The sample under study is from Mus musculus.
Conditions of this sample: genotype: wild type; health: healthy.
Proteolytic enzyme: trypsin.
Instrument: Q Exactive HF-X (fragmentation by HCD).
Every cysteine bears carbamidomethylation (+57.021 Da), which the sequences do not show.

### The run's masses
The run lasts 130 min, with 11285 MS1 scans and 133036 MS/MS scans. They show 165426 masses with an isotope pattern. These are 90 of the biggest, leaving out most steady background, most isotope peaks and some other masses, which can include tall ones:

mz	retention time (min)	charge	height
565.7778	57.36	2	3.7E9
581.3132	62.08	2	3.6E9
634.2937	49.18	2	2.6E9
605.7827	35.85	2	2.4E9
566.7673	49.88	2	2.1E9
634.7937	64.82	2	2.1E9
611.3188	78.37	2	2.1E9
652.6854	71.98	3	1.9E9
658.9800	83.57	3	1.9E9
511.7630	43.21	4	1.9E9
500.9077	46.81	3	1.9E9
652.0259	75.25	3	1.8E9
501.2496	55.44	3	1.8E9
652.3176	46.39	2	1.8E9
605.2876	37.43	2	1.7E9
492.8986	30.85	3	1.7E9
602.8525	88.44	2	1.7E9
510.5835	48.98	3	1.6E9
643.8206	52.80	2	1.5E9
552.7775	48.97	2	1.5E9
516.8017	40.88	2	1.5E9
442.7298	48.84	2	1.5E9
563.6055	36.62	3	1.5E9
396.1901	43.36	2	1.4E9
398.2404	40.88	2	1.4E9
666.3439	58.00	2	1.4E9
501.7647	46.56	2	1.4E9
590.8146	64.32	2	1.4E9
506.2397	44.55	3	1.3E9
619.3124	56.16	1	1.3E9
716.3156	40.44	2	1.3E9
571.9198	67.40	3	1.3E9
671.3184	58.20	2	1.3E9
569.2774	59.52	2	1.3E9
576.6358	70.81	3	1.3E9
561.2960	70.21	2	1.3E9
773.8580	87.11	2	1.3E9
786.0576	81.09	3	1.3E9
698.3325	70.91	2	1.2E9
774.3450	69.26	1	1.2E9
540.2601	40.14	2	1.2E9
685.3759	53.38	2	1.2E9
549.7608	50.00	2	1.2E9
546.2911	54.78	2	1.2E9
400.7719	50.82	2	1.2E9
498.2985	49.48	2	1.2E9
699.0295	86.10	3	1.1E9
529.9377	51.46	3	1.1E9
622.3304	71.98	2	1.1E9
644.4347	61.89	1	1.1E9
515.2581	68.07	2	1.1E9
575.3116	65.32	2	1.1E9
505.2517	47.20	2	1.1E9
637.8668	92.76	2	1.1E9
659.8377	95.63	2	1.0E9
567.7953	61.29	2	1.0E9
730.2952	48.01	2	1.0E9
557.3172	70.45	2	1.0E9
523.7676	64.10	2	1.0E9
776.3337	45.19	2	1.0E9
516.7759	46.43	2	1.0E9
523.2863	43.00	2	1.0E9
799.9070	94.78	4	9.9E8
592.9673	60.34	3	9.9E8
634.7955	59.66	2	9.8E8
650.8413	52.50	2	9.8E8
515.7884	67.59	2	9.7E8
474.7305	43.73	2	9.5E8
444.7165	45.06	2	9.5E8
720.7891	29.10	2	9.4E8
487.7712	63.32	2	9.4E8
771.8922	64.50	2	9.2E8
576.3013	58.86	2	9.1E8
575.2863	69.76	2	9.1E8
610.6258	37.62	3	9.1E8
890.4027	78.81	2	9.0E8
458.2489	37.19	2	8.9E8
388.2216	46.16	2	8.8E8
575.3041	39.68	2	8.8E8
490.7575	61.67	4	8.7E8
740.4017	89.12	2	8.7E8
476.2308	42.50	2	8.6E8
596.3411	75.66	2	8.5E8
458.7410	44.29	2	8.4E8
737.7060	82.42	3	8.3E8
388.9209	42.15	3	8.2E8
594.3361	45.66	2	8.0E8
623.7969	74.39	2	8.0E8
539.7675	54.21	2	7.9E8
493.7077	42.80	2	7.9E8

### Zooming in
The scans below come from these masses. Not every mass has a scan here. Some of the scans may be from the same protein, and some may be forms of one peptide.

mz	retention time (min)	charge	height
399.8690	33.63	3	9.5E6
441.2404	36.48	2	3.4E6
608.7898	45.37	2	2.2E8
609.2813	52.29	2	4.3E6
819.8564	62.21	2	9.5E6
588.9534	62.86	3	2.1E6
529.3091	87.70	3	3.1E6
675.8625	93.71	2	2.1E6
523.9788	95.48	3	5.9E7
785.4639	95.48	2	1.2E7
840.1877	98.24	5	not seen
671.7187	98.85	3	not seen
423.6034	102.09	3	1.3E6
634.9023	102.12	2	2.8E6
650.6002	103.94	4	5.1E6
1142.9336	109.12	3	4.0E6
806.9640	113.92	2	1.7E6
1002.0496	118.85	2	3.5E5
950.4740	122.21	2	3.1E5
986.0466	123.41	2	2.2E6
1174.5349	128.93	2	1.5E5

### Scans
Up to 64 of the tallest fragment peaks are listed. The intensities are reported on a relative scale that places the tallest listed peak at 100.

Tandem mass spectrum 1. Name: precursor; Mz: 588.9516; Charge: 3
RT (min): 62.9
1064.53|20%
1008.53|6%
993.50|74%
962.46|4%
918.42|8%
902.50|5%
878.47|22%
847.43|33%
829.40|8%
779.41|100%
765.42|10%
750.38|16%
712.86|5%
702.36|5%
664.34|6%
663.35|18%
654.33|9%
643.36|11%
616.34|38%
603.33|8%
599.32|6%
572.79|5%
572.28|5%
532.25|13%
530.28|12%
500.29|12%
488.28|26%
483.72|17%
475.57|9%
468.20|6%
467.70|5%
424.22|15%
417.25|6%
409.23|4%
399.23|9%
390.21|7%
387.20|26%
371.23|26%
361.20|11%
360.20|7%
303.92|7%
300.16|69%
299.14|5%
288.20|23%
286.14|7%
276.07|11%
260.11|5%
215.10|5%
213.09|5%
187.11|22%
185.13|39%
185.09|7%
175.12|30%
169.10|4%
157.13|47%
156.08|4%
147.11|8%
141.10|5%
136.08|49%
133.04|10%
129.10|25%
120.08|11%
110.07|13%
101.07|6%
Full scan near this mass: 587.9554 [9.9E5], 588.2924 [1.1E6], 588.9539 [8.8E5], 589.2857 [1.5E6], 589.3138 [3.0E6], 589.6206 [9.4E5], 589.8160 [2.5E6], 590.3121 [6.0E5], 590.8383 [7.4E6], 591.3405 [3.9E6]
Putative peptide: CKQLICDPSYIPDR
How sure: 0.99
Other possibilities: n/a
Protein: Rab GDP dissociation inhibitor alpha (Gdi1, P50396)
Matched peaks:
m/z 136.08: imm. Y
m/z 847.43: y7
m/z 175.12: y1
m/z 387.20: y3
m/z 663.35: y5
m/z 750.38: y6
m/z 424.22: y7(2+)
m/z 530.28: b4
m/z 500.29: y4
m/z 643.36: b5
m/z 133.04: a1
m/z 918.42: b7
m/z 101.07: imm. Q
m/z 962.46: y8
Likely co-fragmented peptide: LADVYQAELR [z=2] - b2 185.13, y2 288.20, b3 300.16, b4 399.23, y3 417.25, y4 488.28, y5 616.34, y6 779.41, y7 878.47, y8 993.50, y9 1064.53

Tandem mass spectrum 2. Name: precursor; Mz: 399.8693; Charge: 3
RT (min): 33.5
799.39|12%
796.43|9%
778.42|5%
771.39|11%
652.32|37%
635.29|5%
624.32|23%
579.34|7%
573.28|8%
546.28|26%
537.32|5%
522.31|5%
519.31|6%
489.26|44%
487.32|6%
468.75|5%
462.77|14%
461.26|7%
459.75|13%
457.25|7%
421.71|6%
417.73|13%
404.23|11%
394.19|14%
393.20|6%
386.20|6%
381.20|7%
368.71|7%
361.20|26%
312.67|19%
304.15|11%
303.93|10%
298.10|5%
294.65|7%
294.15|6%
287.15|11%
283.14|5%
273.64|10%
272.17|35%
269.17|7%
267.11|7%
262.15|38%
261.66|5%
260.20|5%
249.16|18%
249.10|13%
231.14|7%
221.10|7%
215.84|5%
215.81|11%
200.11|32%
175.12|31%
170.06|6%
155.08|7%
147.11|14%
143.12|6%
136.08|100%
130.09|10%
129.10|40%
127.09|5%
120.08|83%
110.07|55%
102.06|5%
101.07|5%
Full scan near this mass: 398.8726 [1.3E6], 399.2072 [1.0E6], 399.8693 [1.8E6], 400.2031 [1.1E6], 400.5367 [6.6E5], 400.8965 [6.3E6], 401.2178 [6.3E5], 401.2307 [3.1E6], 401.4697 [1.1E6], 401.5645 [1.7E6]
Putative peptide: FRGQYFHSR
How sure: 0.99
Other possibilities: n/a
Protein: Dimethylaniline monooxygenase [N-oxide-forming] 2 (Fmo2, Q8K2I3)
Matched peaks:
m/z 136.08: imm. Y
m/z 120.08: imm. F
m/z 110.07: imm. H
m/z 489.26: b4
m/z 262.15: y2
m/z 652.32: b5
m/z 200.11: y3(2+)
m/z 175.12: y1
m/z 361.20: b3
m/z 546.28: y4
m/z 624.32: a5
m/z 394.19: p-NH3(3+)
m/z 799.39: b6
m/z 771.39: a6
m/z 273.64: y4(2+)
m/z 381.20: y3-H2O
m/z 461.26: a4
m/z 635.29: b5-NH3
m/z 101.07: imm. Q

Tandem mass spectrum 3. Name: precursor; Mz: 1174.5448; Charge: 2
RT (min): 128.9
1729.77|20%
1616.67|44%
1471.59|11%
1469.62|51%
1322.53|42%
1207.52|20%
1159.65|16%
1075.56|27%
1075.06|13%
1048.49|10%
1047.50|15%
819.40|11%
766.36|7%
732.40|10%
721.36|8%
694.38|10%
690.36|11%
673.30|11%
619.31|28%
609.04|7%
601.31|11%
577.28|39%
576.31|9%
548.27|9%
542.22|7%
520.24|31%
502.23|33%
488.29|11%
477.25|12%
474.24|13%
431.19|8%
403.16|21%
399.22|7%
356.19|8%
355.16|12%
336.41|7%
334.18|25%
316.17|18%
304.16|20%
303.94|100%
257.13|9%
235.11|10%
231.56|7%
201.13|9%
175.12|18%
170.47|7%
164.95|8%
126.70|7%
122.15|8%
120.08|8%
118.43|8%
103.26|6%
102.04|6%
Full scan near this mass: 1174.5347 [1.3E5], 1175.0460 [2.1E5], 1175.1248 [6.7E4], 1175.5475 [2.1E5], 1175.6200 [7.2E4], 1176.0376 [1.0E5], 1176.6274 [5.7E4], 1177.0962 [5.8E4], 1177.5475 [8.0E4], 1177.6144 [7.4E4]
Putative peptide: ADVSFVLFFDCNNEICIER
How sure: 0.99
Other possibilities: n/a
Protein: UMP-CMP kinase (Cmpk1, Q9DBP5)
Matched peaks:
m/z 1469.62: y11
m/z 1616.67: y12
m/z 1322.53: y10
m/z 577.28: y4
m/z 502.23: b5-H2O
m/z 520.24: b5
m/z 619.31: b6
m/z 334.18: VSF internal
m/z 403.16: EIC internal
m/z 1207.52: y9
m/z 304.16: y2
m/z 1729.77: y13
m/z 175.12: y1
m/z 316.17: VSF-H2O internal
m/z 1047.50: y8
m/z 355.16: b4-H2O
m/z 819.40: y6
m/z 601.31: b6-H2O
m/z 690.36: y5
m/z 732.40: b7
m/z 235.11: SF internal
m/z 120.08: imm. F

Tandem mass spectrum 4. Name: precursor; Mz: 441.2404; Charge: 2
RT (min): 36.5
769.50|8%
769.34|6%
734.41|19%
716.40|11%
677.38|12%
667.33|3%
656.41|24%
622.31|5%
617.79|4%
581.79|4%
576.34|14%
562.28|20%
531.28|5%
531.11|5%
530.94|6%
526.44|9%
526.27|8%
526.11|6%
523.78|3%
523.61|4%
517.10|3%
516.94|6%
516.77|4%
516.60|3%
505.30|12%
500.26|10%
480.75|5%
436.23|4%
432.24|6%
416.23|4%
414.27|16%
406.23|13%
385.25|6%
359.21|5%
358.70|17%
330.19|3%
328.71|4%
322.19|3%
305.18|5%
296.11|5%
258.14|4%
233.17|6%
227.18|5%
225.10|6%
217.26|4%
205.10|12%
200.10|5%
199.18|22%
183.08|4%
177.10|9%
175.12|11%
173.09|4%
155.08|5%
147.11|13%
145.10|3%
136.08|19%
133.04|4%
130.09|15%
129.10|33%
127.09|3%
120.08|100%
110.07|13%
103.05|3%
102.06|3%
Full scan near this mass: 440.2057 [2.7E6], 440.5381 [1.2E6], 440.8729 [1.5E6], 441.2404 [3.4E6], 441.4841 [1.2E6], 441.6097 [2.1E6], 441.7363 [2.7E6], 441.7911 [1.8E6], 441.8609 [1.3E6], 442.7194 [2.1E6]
Putative peptide: FGTAVTSAK
How sure: 0.99
Other possibilities: n/a
Protein: Serine hydrolase BPHL (Bphl, Q8R164)
Matched peaks:
m/z 120.08: imm. F
m/z 129.10: y1-H2O
m/z 734.41: y8
m/z 358.70: y8-H2O(2+)
m/z 130.09: y1-NH3
m/z 576.34: y6
m/z 406.23: y4
m/z 147.11: y1
m/z 505.30: y5
m/z 205.10: b2
m/z 677.38: y7
m/z 716.40: y8-H2O
m/z 177.10: a2
m/z 432.24: p-H2O(2+)
m/z 155.08: TA-H2O internal
m/z 305.18: y3
m/z 173.09: TA internal
m/z 330.19: y7-H2O(2+)
m/z 145.10: TA-CO internal

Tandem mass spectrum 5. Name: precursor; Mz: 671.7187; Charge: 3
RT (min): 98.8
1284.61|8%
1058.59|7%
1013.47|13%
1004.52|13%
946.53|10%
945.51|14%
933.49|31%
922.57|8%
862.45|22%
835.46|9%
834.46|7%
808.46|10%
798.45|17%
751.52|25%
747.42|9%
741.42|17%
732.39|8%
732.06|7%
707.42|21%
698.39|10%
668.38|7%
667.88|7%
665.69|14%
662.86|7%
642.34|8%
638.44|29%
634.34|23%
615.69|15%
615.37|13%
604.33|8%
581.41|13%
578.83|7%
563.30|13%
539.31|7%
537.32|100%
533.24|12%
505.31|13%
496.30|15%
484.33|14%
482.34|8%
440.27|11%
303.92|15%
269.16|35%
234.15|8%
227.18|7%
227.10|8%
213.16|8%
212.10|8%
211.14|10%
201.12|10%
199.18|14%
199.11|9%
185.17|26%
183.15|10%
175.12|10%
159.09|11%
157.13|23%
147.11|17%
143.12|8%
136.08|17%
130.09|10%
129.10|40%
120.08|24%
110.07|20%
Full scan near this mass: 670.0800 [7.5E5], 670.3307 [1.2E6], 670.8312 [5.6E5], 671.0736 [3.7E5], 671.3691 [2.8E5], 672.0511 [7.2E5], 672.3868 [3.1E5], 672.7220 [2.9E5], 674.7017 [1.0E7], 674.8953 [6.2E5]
Putative peptide: RILVVGIGNSAADIASELSK
How sure: 0.99
Other possibilities: n/a
Protein: Dimethylaniline monooxygenase [N-oxide-forming] 2 (Fmo2, Q8K2I3)
Matched peaks:
m/z 129.10: y1-H2O
m/z 933.49: y9
m/z 638.44: b6
m/z 751.52: b7
m/z 634.34: y6
m/z 862.45: y8
m/z 147.11: y1
m/z 496.30: b10-H2O(2+)
m/z 581.41: b5
m/z 563.30: y5
m/z 505.31: b10(2+)
m/z 1004.52: y10
m/z 130.09: y1-NH3
m/z 747.42: y7
m/z 922.57: b9
m/z 234.15: y2
m/z 482.34: b4

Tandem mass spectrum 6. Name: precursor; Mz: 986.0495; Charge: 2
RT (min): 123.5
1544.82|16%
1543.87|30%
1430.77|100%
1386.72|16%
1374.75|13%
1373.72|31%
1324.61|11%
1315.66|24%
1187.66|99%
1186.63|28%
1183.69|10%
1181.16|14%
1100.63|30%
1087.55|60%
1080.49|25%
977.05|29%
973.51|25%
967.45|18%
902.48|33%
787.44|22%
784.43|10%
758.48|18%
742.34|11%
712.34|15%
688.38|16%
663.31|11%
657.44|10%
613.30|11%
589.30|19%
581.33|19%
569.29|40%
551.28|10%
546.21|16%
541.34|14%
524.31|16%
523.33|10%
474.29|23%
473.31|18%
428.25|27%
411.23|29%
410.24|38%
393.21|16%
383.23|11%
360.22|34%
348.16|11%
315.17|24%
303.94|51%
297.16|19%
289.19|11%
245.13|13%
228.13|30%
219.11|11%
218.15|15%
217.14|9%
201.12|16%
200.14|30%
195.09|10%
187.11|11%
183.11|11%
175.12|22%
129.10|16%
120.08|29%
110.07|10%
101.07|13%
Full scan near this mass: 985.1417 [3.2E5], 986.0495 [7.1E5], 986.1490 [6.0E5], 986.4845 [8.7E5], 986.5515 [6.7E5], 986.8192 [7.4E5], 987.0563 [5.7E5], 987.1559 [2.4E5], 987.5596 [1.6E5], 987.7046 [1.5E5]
Putative peptide: QVSLLGWSDGGITALIAAAK
How sure: 0.99
Other possibilities: n/a
Protein: Serine hydrolase BPHL (Bphl, Q8R164)
Matched peaks:
m/z 1430.77: y15
m/z 1187.66: y13
m/z 410.24: b4-H2O
m/z 360.22: y4
m/z 200.14: a2
m/z 228.13: b2
m/z 1543.87: y16
m/z 1100.63: y12
m/z 977.05: p-H2O(2+)
m/z 411.23: b4-NH3
m/z 428.25: b4
m/z 315.17: b3
m/z 581.33: b6-NH3
m/z 297.16: b3-H2O
m/z 473.31: y5
m/z 758.48: y8
m/z 524.31: b5-NH3
m/z 201.12: y2-NH3
m/z 129.10: y1-H2O
m/z 218.15: y2
m/z 541.34: b5
m/z 101.07: a1
m/z 289.19: y3
m/z 187.11: VS internal
m/z 657.44: y7
m/z 784.43: b7
m/z 523.33: b5-H2O

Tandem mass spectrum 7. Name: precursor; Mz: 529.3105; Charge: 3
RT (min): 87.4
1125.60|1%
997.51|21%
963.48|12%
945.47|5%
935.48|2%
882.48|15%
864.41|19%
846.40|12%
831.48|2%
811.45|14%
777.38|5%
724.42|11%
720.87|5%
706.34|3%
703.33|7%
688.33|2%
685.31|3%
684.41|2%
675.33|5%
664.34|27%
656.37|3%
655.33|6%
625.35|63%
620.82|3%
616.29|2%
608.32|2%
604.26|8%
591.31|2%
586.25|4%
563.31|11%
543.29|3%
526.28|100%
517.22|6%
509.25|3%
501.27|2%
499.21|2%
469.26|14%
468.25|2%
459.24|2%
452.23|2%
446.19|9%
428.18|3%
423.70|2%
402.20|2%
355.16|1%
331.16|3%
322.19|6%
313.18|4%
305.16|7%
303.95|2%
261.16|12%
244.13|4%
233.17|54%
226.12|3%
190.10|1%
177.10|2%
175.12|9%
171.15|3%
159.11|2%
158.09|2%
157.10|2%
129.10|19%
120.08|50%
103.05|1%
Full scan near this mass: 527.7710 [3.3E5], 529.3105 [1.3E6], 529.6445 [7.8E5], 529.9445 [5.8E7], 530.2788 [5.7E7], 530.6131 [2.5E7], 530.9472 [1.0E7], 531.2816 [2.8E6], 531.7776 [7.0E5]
Putative peptide: M(ox)KPLVVFVLGGPGAGK
How sure: 0.65
Other possibilities: n/a
Protein: UMP-CMP kinase (Cmpk1, Q9DBP5), if the peptide is right
Matched peaks:
m/z 120.08: imm. F
m/z 129.10: y1-H2O
m/z 469.26: b4-NH3
m/z 543.29: y7
m/z 656.37: y8
m/z 831.48: b7
m/z 684.41: b6
Likely co-fragmented peptide: FISDKDASVVGFFR [z=3] - y1 175.12, b2 261.16, y2 322.19, y4 526.28, b5 591.31, y5 625.35, b6 706.34, y6 724.42, b7 777.38, y7 811.45, b8 864.41, y8 882.48, b9 963.48, y9 997.51, y10 1125.60

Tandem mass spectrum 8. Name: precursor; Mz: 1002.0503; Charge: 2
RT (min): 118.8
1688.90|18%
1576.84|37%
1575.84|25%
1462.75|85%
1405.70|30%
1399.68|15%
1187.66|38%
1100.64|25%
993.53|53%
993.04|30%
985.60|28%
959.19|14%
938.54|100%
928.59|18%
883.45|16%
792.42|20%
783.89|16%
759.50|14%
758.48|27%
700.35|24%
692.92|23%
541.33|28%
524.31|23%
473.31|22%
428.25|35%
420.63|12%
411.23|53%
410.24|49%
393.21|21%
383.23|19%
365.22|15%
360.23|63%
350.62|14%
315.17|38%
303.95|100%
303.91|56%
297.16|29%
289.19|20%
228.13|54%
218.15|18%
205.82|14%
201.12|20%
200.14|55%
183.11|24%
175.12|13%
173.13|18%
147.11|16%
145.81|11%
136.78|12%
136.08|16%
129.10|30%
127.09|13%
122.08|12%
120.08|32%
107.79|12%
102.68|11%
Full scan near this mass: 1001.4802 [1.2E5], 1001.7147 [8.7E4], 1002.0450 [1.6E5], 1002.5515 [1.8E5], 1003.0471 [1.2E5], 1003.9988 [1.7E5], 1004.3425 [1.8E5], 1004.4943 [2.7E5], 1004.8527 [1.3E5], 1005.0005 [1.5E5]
Against scan 6, the neutral mass is about 32.00 Da heavier. Recurring here: scan 6's b5, y2, y3, y4, y5, y8, y12 and y13. Shifted by that mass: scan 6's y15 to 1462.75, y16 to 1575.84.
Putative peptide: QVSLLGW(diox)SDGGITALIAAAK
How sure: 0.85
Other possibilities: n/a
Protein: Serine hydrolase BPHL (Bphl, Q8R164)
Matched peaks:
m/z 1462.75: y15
m/z 360.23: y4
m/z 200.14: a2
m/z 228.13: b2
m/z 411.23: b4-NH3
m/z 993.53: p-NH3(2+)
m/z 410.24: b4-H2O
m/z 1187.66: y13
m/z 315.17: b3
m/z 1576.84: y16 M+1
m/z 428.25: b4
m/z 993.04: p-H2O(2+)
m/z 129.10: y1-H2O
m/z 297.16: b3-H2O
m/z 541.33: b5
m/z 985.60: y11
m/z 758.48: y8
m/z 1575.84: y16
m/z 1100.64: y12
m/z 524.31: b5-NH3
m/z 473.31: y5
m/z 201.12: y2-NH3
m/z 289.19: y3
m/z 928.59: y10
m/z 1688.90: y17
m/z 218.15: y2
m/z 147.11: y1
m/z 1399.68: b14-H2O

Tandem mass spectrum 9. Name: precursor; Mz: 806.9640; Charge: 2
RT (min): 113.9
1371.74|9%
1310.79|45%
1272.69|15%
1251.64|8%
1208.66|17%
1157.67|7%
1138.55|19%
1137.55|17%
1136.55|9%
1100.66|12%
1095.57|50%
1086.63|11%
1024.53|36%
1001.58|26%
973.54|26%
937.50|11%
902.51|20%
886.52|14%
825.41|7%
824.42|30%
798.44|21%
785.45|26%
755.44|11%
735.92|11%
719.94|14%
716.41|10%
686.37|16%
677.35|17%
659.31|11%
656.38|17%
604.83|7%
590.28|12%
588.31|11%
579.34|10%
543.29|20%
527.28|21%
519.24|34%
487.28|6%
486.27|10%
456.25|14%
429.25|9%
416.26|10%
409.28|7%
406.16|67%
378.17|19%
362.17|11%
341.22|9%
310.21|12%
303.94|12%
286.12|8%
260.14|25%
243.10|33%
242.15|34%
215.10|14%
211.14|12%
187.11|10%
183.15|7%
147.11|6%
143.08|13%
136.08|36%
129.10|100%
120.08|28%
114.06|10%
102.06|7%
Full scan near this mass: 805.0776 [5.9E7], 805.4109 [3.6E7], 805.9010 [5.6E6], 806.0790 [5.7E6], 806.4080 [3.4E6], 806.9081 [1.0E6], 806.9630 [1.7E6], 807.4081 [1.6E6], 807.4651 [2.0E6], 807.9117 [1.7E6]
Putative peptide: (carb)-MKPLVVFVLGGPGAGK
How sure: 0.70
Other possibilities: MK(carb)PLVVFVLGGPGAGK (prob. 0.15)
Protein: UMP-CMP kinase (Cmpk1, Q9DBP5)
Matched peaks (first sequence):
m/z 129.10: y1-H2O
m/z 1310.79: y14
m/z 120.08: imm. F
m/z 1001.58: y11
m/z 798.44: p-NH3(2+)
m/z 902.51: y10
m/z 543.29: y7
m/z 656.38: y8
m/z 719.94: y15(2+)
m/z 310.21: PLV internal
m/z 1100.66: y12
m/z 755.44: y9
m/z 187.11: y2-NH3
m/z 486.27: y6
m/z 429.25: y5
m/z 286.12: b2-NH3
m/z 409.28: PLVV internal
m/z 147.11: y1

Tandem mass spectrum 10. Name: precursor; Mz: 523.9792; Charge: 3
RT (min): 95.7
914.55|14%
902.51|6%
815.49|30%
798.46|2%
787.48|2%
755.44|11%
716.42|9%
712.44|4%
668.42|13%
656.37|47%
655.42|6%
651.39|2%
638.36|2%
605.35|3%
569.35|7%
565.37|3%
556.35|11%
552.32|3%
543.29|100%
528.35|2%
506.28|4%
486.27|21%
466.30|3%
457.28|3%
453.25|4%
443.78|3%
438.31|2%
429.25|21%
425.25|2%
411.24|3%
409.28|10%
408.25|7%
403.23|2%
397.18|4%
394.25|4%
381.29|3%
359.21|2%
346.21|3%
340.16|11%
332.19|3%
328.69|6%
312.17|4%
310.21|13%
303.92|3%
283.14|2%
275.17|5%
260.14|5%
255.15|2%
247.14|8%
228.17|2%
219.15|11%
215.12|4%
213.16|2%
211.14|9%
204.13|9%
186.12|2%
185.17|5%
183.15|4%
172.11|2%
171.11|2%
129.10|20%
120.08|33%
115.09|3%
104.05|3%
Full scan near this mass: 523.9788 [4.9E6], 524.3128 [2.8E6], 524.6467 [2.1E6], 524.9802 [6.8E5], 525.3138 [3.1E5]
Putative peptide: MKPLVVFVLGGPGAGK
How sure: 0.99
Other possibilities: n/a
Protein: UMP-CMP kinase (Cmpk1, Q9DBP5)
Matched peaks:
m/z 543.29: y7
m/z 656.37: y8
m/z 120.08: imm. F
m/z 815.49: b7
m/z 429.25: y5
m/z 486.27: y6
m/z 129.10: y1-H2O
m/z 914.55: b8
m/z 310.21: PLV internal
m/z 668.42: b6
m/z 755.44: y9
m/z 219.15: VF-CO internal
m/z 556.35: PLVVF internal
m/z 409.28: PLVV internal
m/z 204.13: y2
m/z 211.14: PL internal
m/z 247.14: VF internal
m/z 569.35: b5
m/z 408.25: b7(2+)
m/z 902.51: y10
m/z 328.69: y8(2+)
m/z 655.42: PLVVFV internal
m/z 275.17: y3
m/z 185.17: LV-CO internal
m/z 260.14: b2
m/z 183.15: PL-CO internal
m/z 215.12: y5(2+)
m/z 346.21: VVF internal
m/z 552.32: b5-NH3
m/z 104.05: imm. M
m/z 332.19: y4
m/z 171.11: LG internal
m/z 213.16: LV internal
m/z 283.14: GPGA internal
m/z 651.39: b6-NH3
m/z 798.46: b7-NH3
m/z 438.31: KPLV internal
m/z 186.12: y2-H2O

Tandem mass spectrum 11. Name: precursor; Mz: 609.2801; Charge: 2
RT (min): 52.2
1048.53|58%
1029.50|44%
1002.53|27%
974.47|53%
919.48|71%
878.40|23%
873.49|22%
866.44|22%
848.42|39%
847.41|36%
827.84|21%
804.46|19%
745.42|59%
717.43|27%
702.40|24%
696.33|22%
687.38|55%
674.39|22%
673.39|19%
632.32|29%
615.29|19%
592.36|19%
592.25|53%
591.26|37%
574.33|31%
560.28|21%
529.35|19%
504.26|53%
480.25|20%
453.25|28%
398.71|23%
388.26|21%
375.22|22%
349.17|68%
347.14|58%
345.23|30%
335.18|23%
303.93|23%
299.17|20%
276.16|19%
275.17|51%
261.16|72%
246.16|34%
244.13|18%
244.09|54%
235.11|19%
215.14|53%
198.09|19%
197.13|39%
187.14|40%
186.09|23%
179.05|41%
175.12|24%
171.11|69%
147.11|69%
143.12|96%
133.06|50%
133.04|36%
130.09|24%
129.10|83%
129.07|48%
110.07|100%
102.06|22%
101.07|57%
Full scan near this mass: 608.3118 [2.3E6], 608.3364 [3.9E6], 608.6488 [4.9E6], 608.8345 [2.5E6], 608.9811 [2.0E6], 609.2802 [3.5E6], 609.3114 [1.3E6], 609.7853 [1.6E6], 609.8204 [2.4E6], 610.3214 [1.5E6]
Putative peptide: N(deam)QDNLQGWNK
How sure: 0.75
Other possibilities: NQ(deam)DNLQGWNK (prob. 0.25)
Protein: UMP-CMP kinase (Cmpk1, Q9DBP5)
Matched peaks (first sequence):
m/z 129.10: y1-H2O
m/z 261.16: y2
m/z 147.11: y1
m/z 101.07: imm. Q
m/z 244.09: b2
m/z 504.26: y4
m/z 974.47: y8
m/z 632.32: y5
m/z 130.09: y1-NH3
m/z 615.29: y5-NH3
m/z 244.13: y2-NH3

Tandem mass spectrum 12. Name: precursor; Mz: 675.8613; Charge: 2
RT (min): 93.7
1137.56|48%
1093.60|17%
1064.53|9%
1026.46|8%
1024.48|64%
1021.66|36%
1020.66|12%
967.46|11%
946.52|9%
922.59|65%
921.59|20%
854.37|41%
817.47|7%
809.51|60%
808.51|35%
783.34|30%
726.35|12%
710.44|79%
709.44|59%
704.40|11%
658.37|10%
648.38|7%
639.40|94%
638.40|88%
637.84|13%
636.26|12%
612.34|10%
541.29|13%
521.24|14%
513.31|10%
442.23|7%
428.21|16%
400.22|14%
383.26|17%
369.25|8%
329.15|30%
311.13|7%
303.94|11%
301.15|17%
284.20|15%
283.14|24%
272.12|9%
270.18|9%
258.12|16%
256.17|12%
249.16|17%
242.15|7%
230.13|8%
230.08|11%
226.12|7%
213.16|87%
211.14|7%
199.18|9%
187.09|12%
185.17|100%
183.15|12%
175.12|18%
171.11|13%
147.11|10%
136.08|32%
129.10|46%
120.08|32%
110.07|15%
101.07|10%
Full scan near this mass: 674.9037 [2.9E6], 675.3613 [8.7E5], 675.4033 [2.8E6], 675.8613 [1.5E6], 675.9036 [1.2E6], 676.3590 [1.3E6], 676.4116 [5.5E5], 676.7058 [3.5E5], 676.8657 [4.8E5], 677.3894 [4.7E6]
Putative peptide: VIIGLAFDCVDK via the M+1 peak
How sure: 0.90
Other possibilities: n/a
Matched peaks:
m/z 185.17: a2
m/z 213.16: b2
m/z 1024.48: y9
m/z 1137.56: y10
m/z 129.10: y1-H2O
m/z 854.37: y7
m/z 120.08: imm. F
m/z 783.34: y6
m/z 383.26: b4
m/z 284.20: IIG internal
m/z 521.24: y4
m/z 636.26: y5
m/z 967.46: y8
m/z 147.11: y1
m/z 242.15: GLA internal

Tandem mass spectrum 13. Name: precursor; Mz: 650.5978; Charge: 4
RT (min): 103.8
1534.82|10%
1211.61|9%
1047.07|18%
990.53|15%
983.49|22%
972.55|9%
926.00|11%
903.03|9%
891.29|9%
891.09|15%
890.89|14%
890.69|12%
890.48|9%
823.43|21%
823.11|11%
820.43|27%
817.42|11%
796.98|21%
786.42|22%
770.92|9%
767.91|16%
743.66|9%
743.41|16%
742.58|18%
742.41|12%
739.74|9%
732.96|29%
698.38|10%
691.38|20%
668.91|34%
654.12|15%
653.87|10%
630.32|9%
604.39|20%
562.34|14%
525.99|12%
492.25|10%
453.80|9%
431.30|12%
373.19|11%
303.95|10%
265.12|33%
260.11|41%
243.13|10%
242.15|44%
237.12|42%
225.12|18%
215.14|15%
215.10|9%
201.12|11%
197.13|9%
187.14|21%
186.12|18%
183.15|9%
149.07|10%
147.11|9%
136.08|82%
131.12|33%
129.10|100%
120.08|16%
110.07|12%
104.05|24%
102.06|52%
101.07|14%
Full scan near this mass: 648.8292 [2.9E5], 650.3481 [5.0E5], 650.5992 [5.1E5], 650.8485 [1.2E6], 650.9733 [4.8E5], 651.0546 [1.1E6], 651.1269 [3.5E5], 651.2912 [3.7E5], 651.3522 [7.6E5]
Putative peptide: IQTYLESTKPIIDLYEEMGKVK via the M+1 peak
How sure: 0.90
Other possibilities: n/a
Protein: UMP-CMP kinase (Cmpk1, Q9DBP5)
Matched peaks:
m/z 129.10: y1-H2O
m/z 136.08: imm. Y
m/z 102.06: imm. E
m/z 242.15: b2
m/z 820.43: y7
m/z 104.05: imm. M
m/z 983.49: y8
m/z 786.42: y20(3+)
m/z 691.38: y6
m/z 225.12: b2-NH3
m/z 1047.07: y18(2+)
m/z 767.91: y13(2+)
m/z 990.53: y17(2+)
m/z 562.34: y5
m/z 101.07: imm. Q
m/z 431.30: y4
m/z 926.00: y16(2+)
m/z 492.25: y8(2+)
m/z 1534.82: y13
m/z 698.38: y18(3+)
m/z 147.11: y1
m/z 1211.61: y10

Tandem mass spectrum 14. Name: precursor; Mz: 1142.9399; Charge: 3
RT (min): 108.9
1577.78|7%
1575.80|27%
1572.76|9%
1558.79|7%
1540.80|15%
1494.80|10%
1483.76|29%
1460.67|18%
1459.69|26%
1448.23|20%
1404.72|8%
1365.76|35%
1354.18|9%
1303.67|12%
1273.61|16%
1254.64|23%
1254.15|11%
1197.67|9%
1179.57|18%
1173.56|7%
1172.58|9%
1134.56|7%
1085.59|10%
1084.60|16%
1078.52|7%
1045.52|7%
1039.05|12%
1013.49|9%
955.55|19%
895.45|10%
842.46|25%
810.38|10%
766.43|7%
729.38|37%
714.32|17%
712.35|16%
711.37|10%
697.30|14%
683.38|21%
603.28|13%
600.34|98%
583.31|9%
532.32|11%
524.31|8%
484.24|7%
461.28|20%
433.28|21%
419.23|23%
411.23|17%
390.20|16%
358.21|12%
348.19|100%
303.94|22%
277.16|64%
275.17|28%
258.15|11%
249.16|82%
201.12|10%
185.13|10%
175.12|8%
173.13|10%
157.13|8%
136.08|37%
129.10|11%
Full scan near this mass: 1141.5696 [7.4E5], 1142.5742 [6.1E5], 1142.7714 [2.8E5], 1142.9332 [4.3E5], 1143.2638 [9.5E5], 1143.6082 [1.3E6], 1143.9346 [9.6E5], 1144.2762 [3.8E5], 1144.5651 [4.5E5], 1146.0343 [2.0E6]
Putative peptide: YIAIASTTVETAEPEKEVEPALELLEPIDQK
How sure: 0.90
Other possibilities: n/a
Protein: Rab GDP dissociation inhibitor alpha (Gdi1, P50396)
Matched peaks:
m/z 348.19: b3
m/z 600.34: y5
m/z 249.16: a2
m/z 277.16: b2
m/z 729.38: y6
m/z 136.08: imm. Y
m/z 1365.76: y12
m/z 1483.76: y27(2+)
m/z 275.17: y2
m/z 1575.80: y29(2+)
m/z 842.46: y7
m/z 1254.64: y22(2+) M+1
m/z 683.38: y12(2+)
m/z 433.28: a4
m/z 1448.23: y26(2+)
m/z 461.28: b4
m/z 955.55: y8
m/z 411.23: EPAL internal
m/z 1084.60: y9
m/z 390.20: y3
m/z 712.35: y6-NH3
m/z 1039.05: y18(2+)
m/z 1303.67: y23(2+)
m/z 258.15: y2-NH3
m/z 1254.15: y22(2+)
m/z 129.10: y1-H2O
m/z 532.32: b5
m/z 173.13: TV-CO internal
m/z 201.12: TV internal
m/z 1494.80: y13
m/z 711.37: y6-H2O
m/z 185.13: IA internal
m/z 1354.18: y24(2+)
m/z 583.31: y5-NH3
m/z 1197.67: y10
m/z 1404.72: y25(2+)
m/z 524.31: PALEL internal
m/z 157.13: IA-CO internal
m/z 1558.79: b15-H2O
m/z 484.24: EPEK internal

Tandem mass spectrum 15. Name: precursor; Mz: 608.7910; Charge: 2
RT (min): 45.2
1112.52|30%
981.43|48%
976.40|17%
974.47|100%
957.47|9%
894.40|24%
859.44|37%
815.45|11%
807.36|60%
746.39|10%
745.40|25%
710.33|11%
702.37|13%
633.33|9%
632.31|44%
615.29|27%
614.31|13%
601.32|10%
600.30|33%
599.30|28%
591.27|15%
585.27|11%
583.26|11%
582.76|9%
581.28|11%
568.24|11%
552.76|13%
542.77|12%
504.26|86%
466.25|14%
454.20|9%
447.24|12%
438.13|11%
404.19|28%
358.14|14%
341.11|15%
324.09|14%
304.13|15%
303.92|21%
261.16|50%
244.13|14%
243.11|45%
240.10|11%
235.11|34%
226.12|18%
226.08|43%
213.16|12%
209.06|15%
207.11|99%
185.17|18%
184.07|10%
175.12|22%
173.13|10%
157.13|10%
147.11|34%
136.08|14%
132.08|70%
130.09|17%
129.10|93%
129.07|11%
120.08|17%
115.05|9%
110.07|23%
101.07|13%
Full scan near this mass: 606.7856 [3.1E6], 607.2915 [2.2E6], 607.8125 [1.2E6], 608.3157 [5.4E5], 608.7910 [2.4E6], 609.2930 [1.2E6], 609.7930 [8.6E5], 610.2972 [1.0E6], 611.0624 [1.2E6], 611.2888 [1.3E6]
Putative peptide: NQDNLQGWNK
How sure: 0.99
Other possibilities: n/a
Protein: UMP-CMP kinase (Cmpk1, Q9DBP5)
Matched peaks:
m/z 974.47: y8
m/z 129.10: y1-H2O
m/z 504.26: y4
m/z 261.16: y2
m/z 243.11: b2
m/z 632.31: y5
m/z 226.08: b2-NH3
m/z 859.44: y7
m/z 147.11: y1
m/z 615.29: y5-NH3
m/z 745.40: y6
m/z 130.09: y1-NH3
m/z 341.11: b3-NH3
m/z 244.13: y2-NH3
m/z 358.14: b3
m/z 101.07: imm. Q
m/z 447.24: y3
m/z 542.77: y9-H2O(2+)
m/z 568.24: b5-NH3
m/z 585.27: b5

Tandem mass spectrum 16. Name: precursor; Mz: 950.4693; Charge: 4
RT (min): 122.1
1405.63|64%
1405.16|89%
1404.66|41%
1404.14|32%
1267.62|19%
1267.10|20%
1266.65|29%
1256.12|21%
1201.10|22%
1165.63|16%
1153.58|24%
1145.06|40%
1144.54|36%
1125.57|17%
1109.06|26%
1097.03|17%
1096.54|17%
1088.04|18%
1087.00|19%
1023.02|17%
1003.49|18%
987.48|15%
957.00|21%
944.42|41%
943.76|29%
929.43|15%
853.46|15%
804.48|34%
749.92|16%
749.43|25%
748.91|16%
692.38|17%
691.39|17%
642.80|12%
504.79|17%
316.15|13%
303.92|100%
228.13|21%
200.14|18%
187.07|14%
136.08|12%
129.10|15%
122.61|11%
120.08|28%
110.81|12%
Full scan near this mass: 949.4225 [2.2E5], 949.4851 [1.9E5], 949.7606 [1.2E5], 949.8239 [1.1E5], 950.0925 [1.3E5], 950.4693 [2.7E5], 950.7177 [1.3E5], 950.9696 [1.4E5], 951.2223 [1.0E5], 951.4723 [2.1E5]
Putative peptide: HQAVLAALFGEEMIDEMSEEAPRPLPLDYEQIR via the M+1 peak
How sure: 0.90
Other possibilities: n/a
Protein: Multimerin-2 (Mmrn2, A6H6E2)
Matched peaks:
m/z 1144.54: y19(2+)
m/z 804.48: b8
m/z 1266.65: b12
m/z 120.08: imm. F
m/z 1201.10: y20(2+)
m/z 957.00: y16(2+)
m/z 691.39: b7
m/z 504.79: b10(2+)
m/z 748.91: y12(2+)
m/z 136.08: imm. Y

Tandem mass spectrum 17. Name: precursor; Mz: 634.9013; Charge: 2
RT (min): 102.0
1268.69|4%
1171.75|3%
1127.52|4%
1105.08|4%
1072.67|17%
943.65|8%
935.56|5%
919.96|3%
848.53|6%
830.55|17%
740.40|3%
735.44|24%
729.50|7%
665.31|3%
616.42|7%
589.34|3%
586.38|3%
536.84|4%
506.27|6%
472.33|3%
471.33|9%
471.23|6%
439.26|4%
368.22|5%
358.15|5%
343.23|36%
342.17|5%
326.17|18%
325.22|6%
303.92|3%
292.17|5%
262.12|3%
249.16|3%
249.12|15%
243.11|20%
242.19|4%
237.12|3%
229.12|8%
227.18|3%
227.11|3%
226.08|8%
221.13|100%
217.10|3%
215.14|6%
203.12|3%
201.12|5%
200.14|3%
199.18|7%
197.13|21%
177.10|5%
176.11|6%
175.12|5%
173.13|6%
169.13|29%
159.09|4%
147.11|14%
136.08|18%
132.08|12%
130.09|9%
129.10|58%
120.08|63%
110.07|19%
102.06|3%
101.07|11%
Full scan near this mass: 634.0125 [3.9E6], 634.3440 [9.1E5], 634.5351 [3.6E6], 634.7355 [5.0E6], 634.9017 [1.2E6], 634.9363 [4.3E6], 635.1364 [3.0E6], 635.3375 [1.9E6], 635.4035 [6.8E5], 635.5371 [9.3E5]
Putative peptide: PVEITISLLKR
How sure: 0.99
Other possibilities: n/a
Protein: UMP-CMP kinase (Cmpk1, Q9DBP5)
Matched peaks:
m/z 169.13: a2
m/z 197.13: b2
m/z 326.17: b3
m/z 1072.67: y9
m/z 830.55: y7
m/z 616.42: y5
m/z 729.50: y6
m/z 175.12: y1
m/z 439.26: b4
m/z 536.84: y9(2+)
m/z 102.06: imm. E
m/z 1171.75: y10
m/z 586.38: y10(2+)

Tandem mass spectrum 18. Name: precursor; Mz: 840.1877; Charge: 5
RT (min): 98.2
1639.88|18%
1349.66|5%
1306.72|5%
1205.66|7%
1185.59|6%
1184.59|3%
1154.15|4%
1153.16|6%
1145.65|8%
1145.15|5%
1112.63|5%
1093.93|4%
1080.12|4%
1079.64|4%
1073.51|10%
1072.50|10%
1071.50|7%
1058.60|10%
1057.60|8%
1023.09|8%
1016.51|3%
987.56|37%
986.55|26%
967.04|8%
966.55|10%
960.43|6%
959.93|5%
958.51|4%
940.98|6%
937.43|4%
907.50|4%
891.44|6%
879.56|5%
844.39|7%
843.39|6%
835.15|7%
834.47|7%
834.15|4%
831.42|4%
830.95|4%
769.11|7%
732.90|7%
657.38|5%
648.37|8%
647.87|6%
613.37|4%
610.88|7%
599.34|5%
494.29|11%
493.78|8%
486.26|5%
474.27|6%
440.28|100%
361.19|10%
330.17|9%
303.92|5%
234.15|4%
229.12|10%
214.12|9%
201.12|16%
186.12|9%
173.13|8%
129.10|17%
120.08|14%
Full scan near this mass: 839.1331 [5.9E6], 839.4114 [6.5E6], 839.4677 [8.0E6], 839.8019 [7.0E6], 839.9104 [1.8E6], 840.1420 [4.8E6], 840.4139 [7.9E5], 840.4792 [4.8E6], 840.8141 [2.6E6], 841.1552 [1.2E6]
Putative peptide: none found
A peptide near this m/z would explain some peaks: VETGVLKPGMVVTFAPVNVTTEVK [z=3] - b2 229.12, b3 330.17, b5 486.26, b6 599.34, y9 986.55, y10 1057.60

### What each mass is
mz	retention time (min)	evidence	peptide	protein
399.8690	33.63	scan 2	FRGQYFHSR	Fmo2
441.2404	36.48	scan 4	FGTAVTSAK	Bphl
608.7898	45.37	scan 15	NQDNLQGWNK	Cmpk1
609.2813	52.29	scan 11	N(deam)QDNLQGWNK (site uncertain)	Cmpk1
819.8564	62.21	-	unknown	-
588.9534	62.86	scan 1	CKQLICDPSYIPDR	Gdi1
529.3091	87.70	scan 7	M(ox)KPLVVFVLGGPGAGK (uncertain)	Cmpk1, if the peptide is right
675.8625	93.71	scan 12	VIIGLAFDCVDK via the M+1 peak	-
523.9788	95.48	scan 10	MKPLVVFVLGGPGAGK	Cmpk1
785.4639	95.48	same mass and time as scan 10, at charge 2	MKPLVVFVLGGPGAGK	Cmpk1
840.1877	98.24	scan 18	unknown	-
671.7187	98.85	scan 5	RILVVGIGNSAADIASELSK	Fmo2
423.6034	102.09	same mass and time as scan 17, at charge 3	PVEITISLLKR	Cmpk1
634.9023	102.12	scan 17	PVEITISLLKR	Cmpk1
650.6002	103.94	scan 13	IQTYLESTKPIIDLYEEMGKVK via the M+1 peak	Cmpk1
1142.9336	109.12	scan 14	YIAIASTTVETAEPEKEVEPALELLEPIDQK	Gdi1
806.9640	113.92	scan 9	(carb)-MKPLVVFVLGGPGAGK (site uncertain)	Cmpk1
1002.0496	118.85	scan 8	QVSLLGW(diox)SDGGITALIAAAK	Bphl
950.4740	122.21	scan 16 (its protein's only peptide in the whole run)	HQAVLAALFGEEMIDEMSEEAPRPLPLDYEQIR via the M+1 peak	Mmrn2 (rests on one peptide)
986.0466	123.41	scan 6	QVSLLGWSDGGITALIAAAK	Bphl
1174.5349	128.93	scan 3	ADVSFVLFFDCNNEICIER	Cmpk1

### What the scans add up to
- Scans 1 and 14: 2 peptides of Rab GDP dissociation inhibitor alpha (Gdi1, P50396). These scans cover residues 277-290 and 349-379 of its 447 residues.
- Scans 2 and 5: 2 peptides of Dimethylaniline monooxygenase [N-oxide-forming] 2 (Fmo2, Q8K2I3). These scans cover residues 166-174 and 186-205 of its 535 residues.
- Scans 3, 9, 10, 11, 13, 15 and 17: 5 peptides of UMP-CMP kinase (Cmpk1, Q9DBP5). These scans cover residues 1-16, 64-74, 97-106, 112-130 and 152-173 of its 196 residues. Scan 7 may belong here too.
- Scans 4, 6 and 8: 2 peptides of Serine hydrolase BPHL (Bphl, Q8R164). These scans cover residues 35-43 and 132-151 of its 291 residues.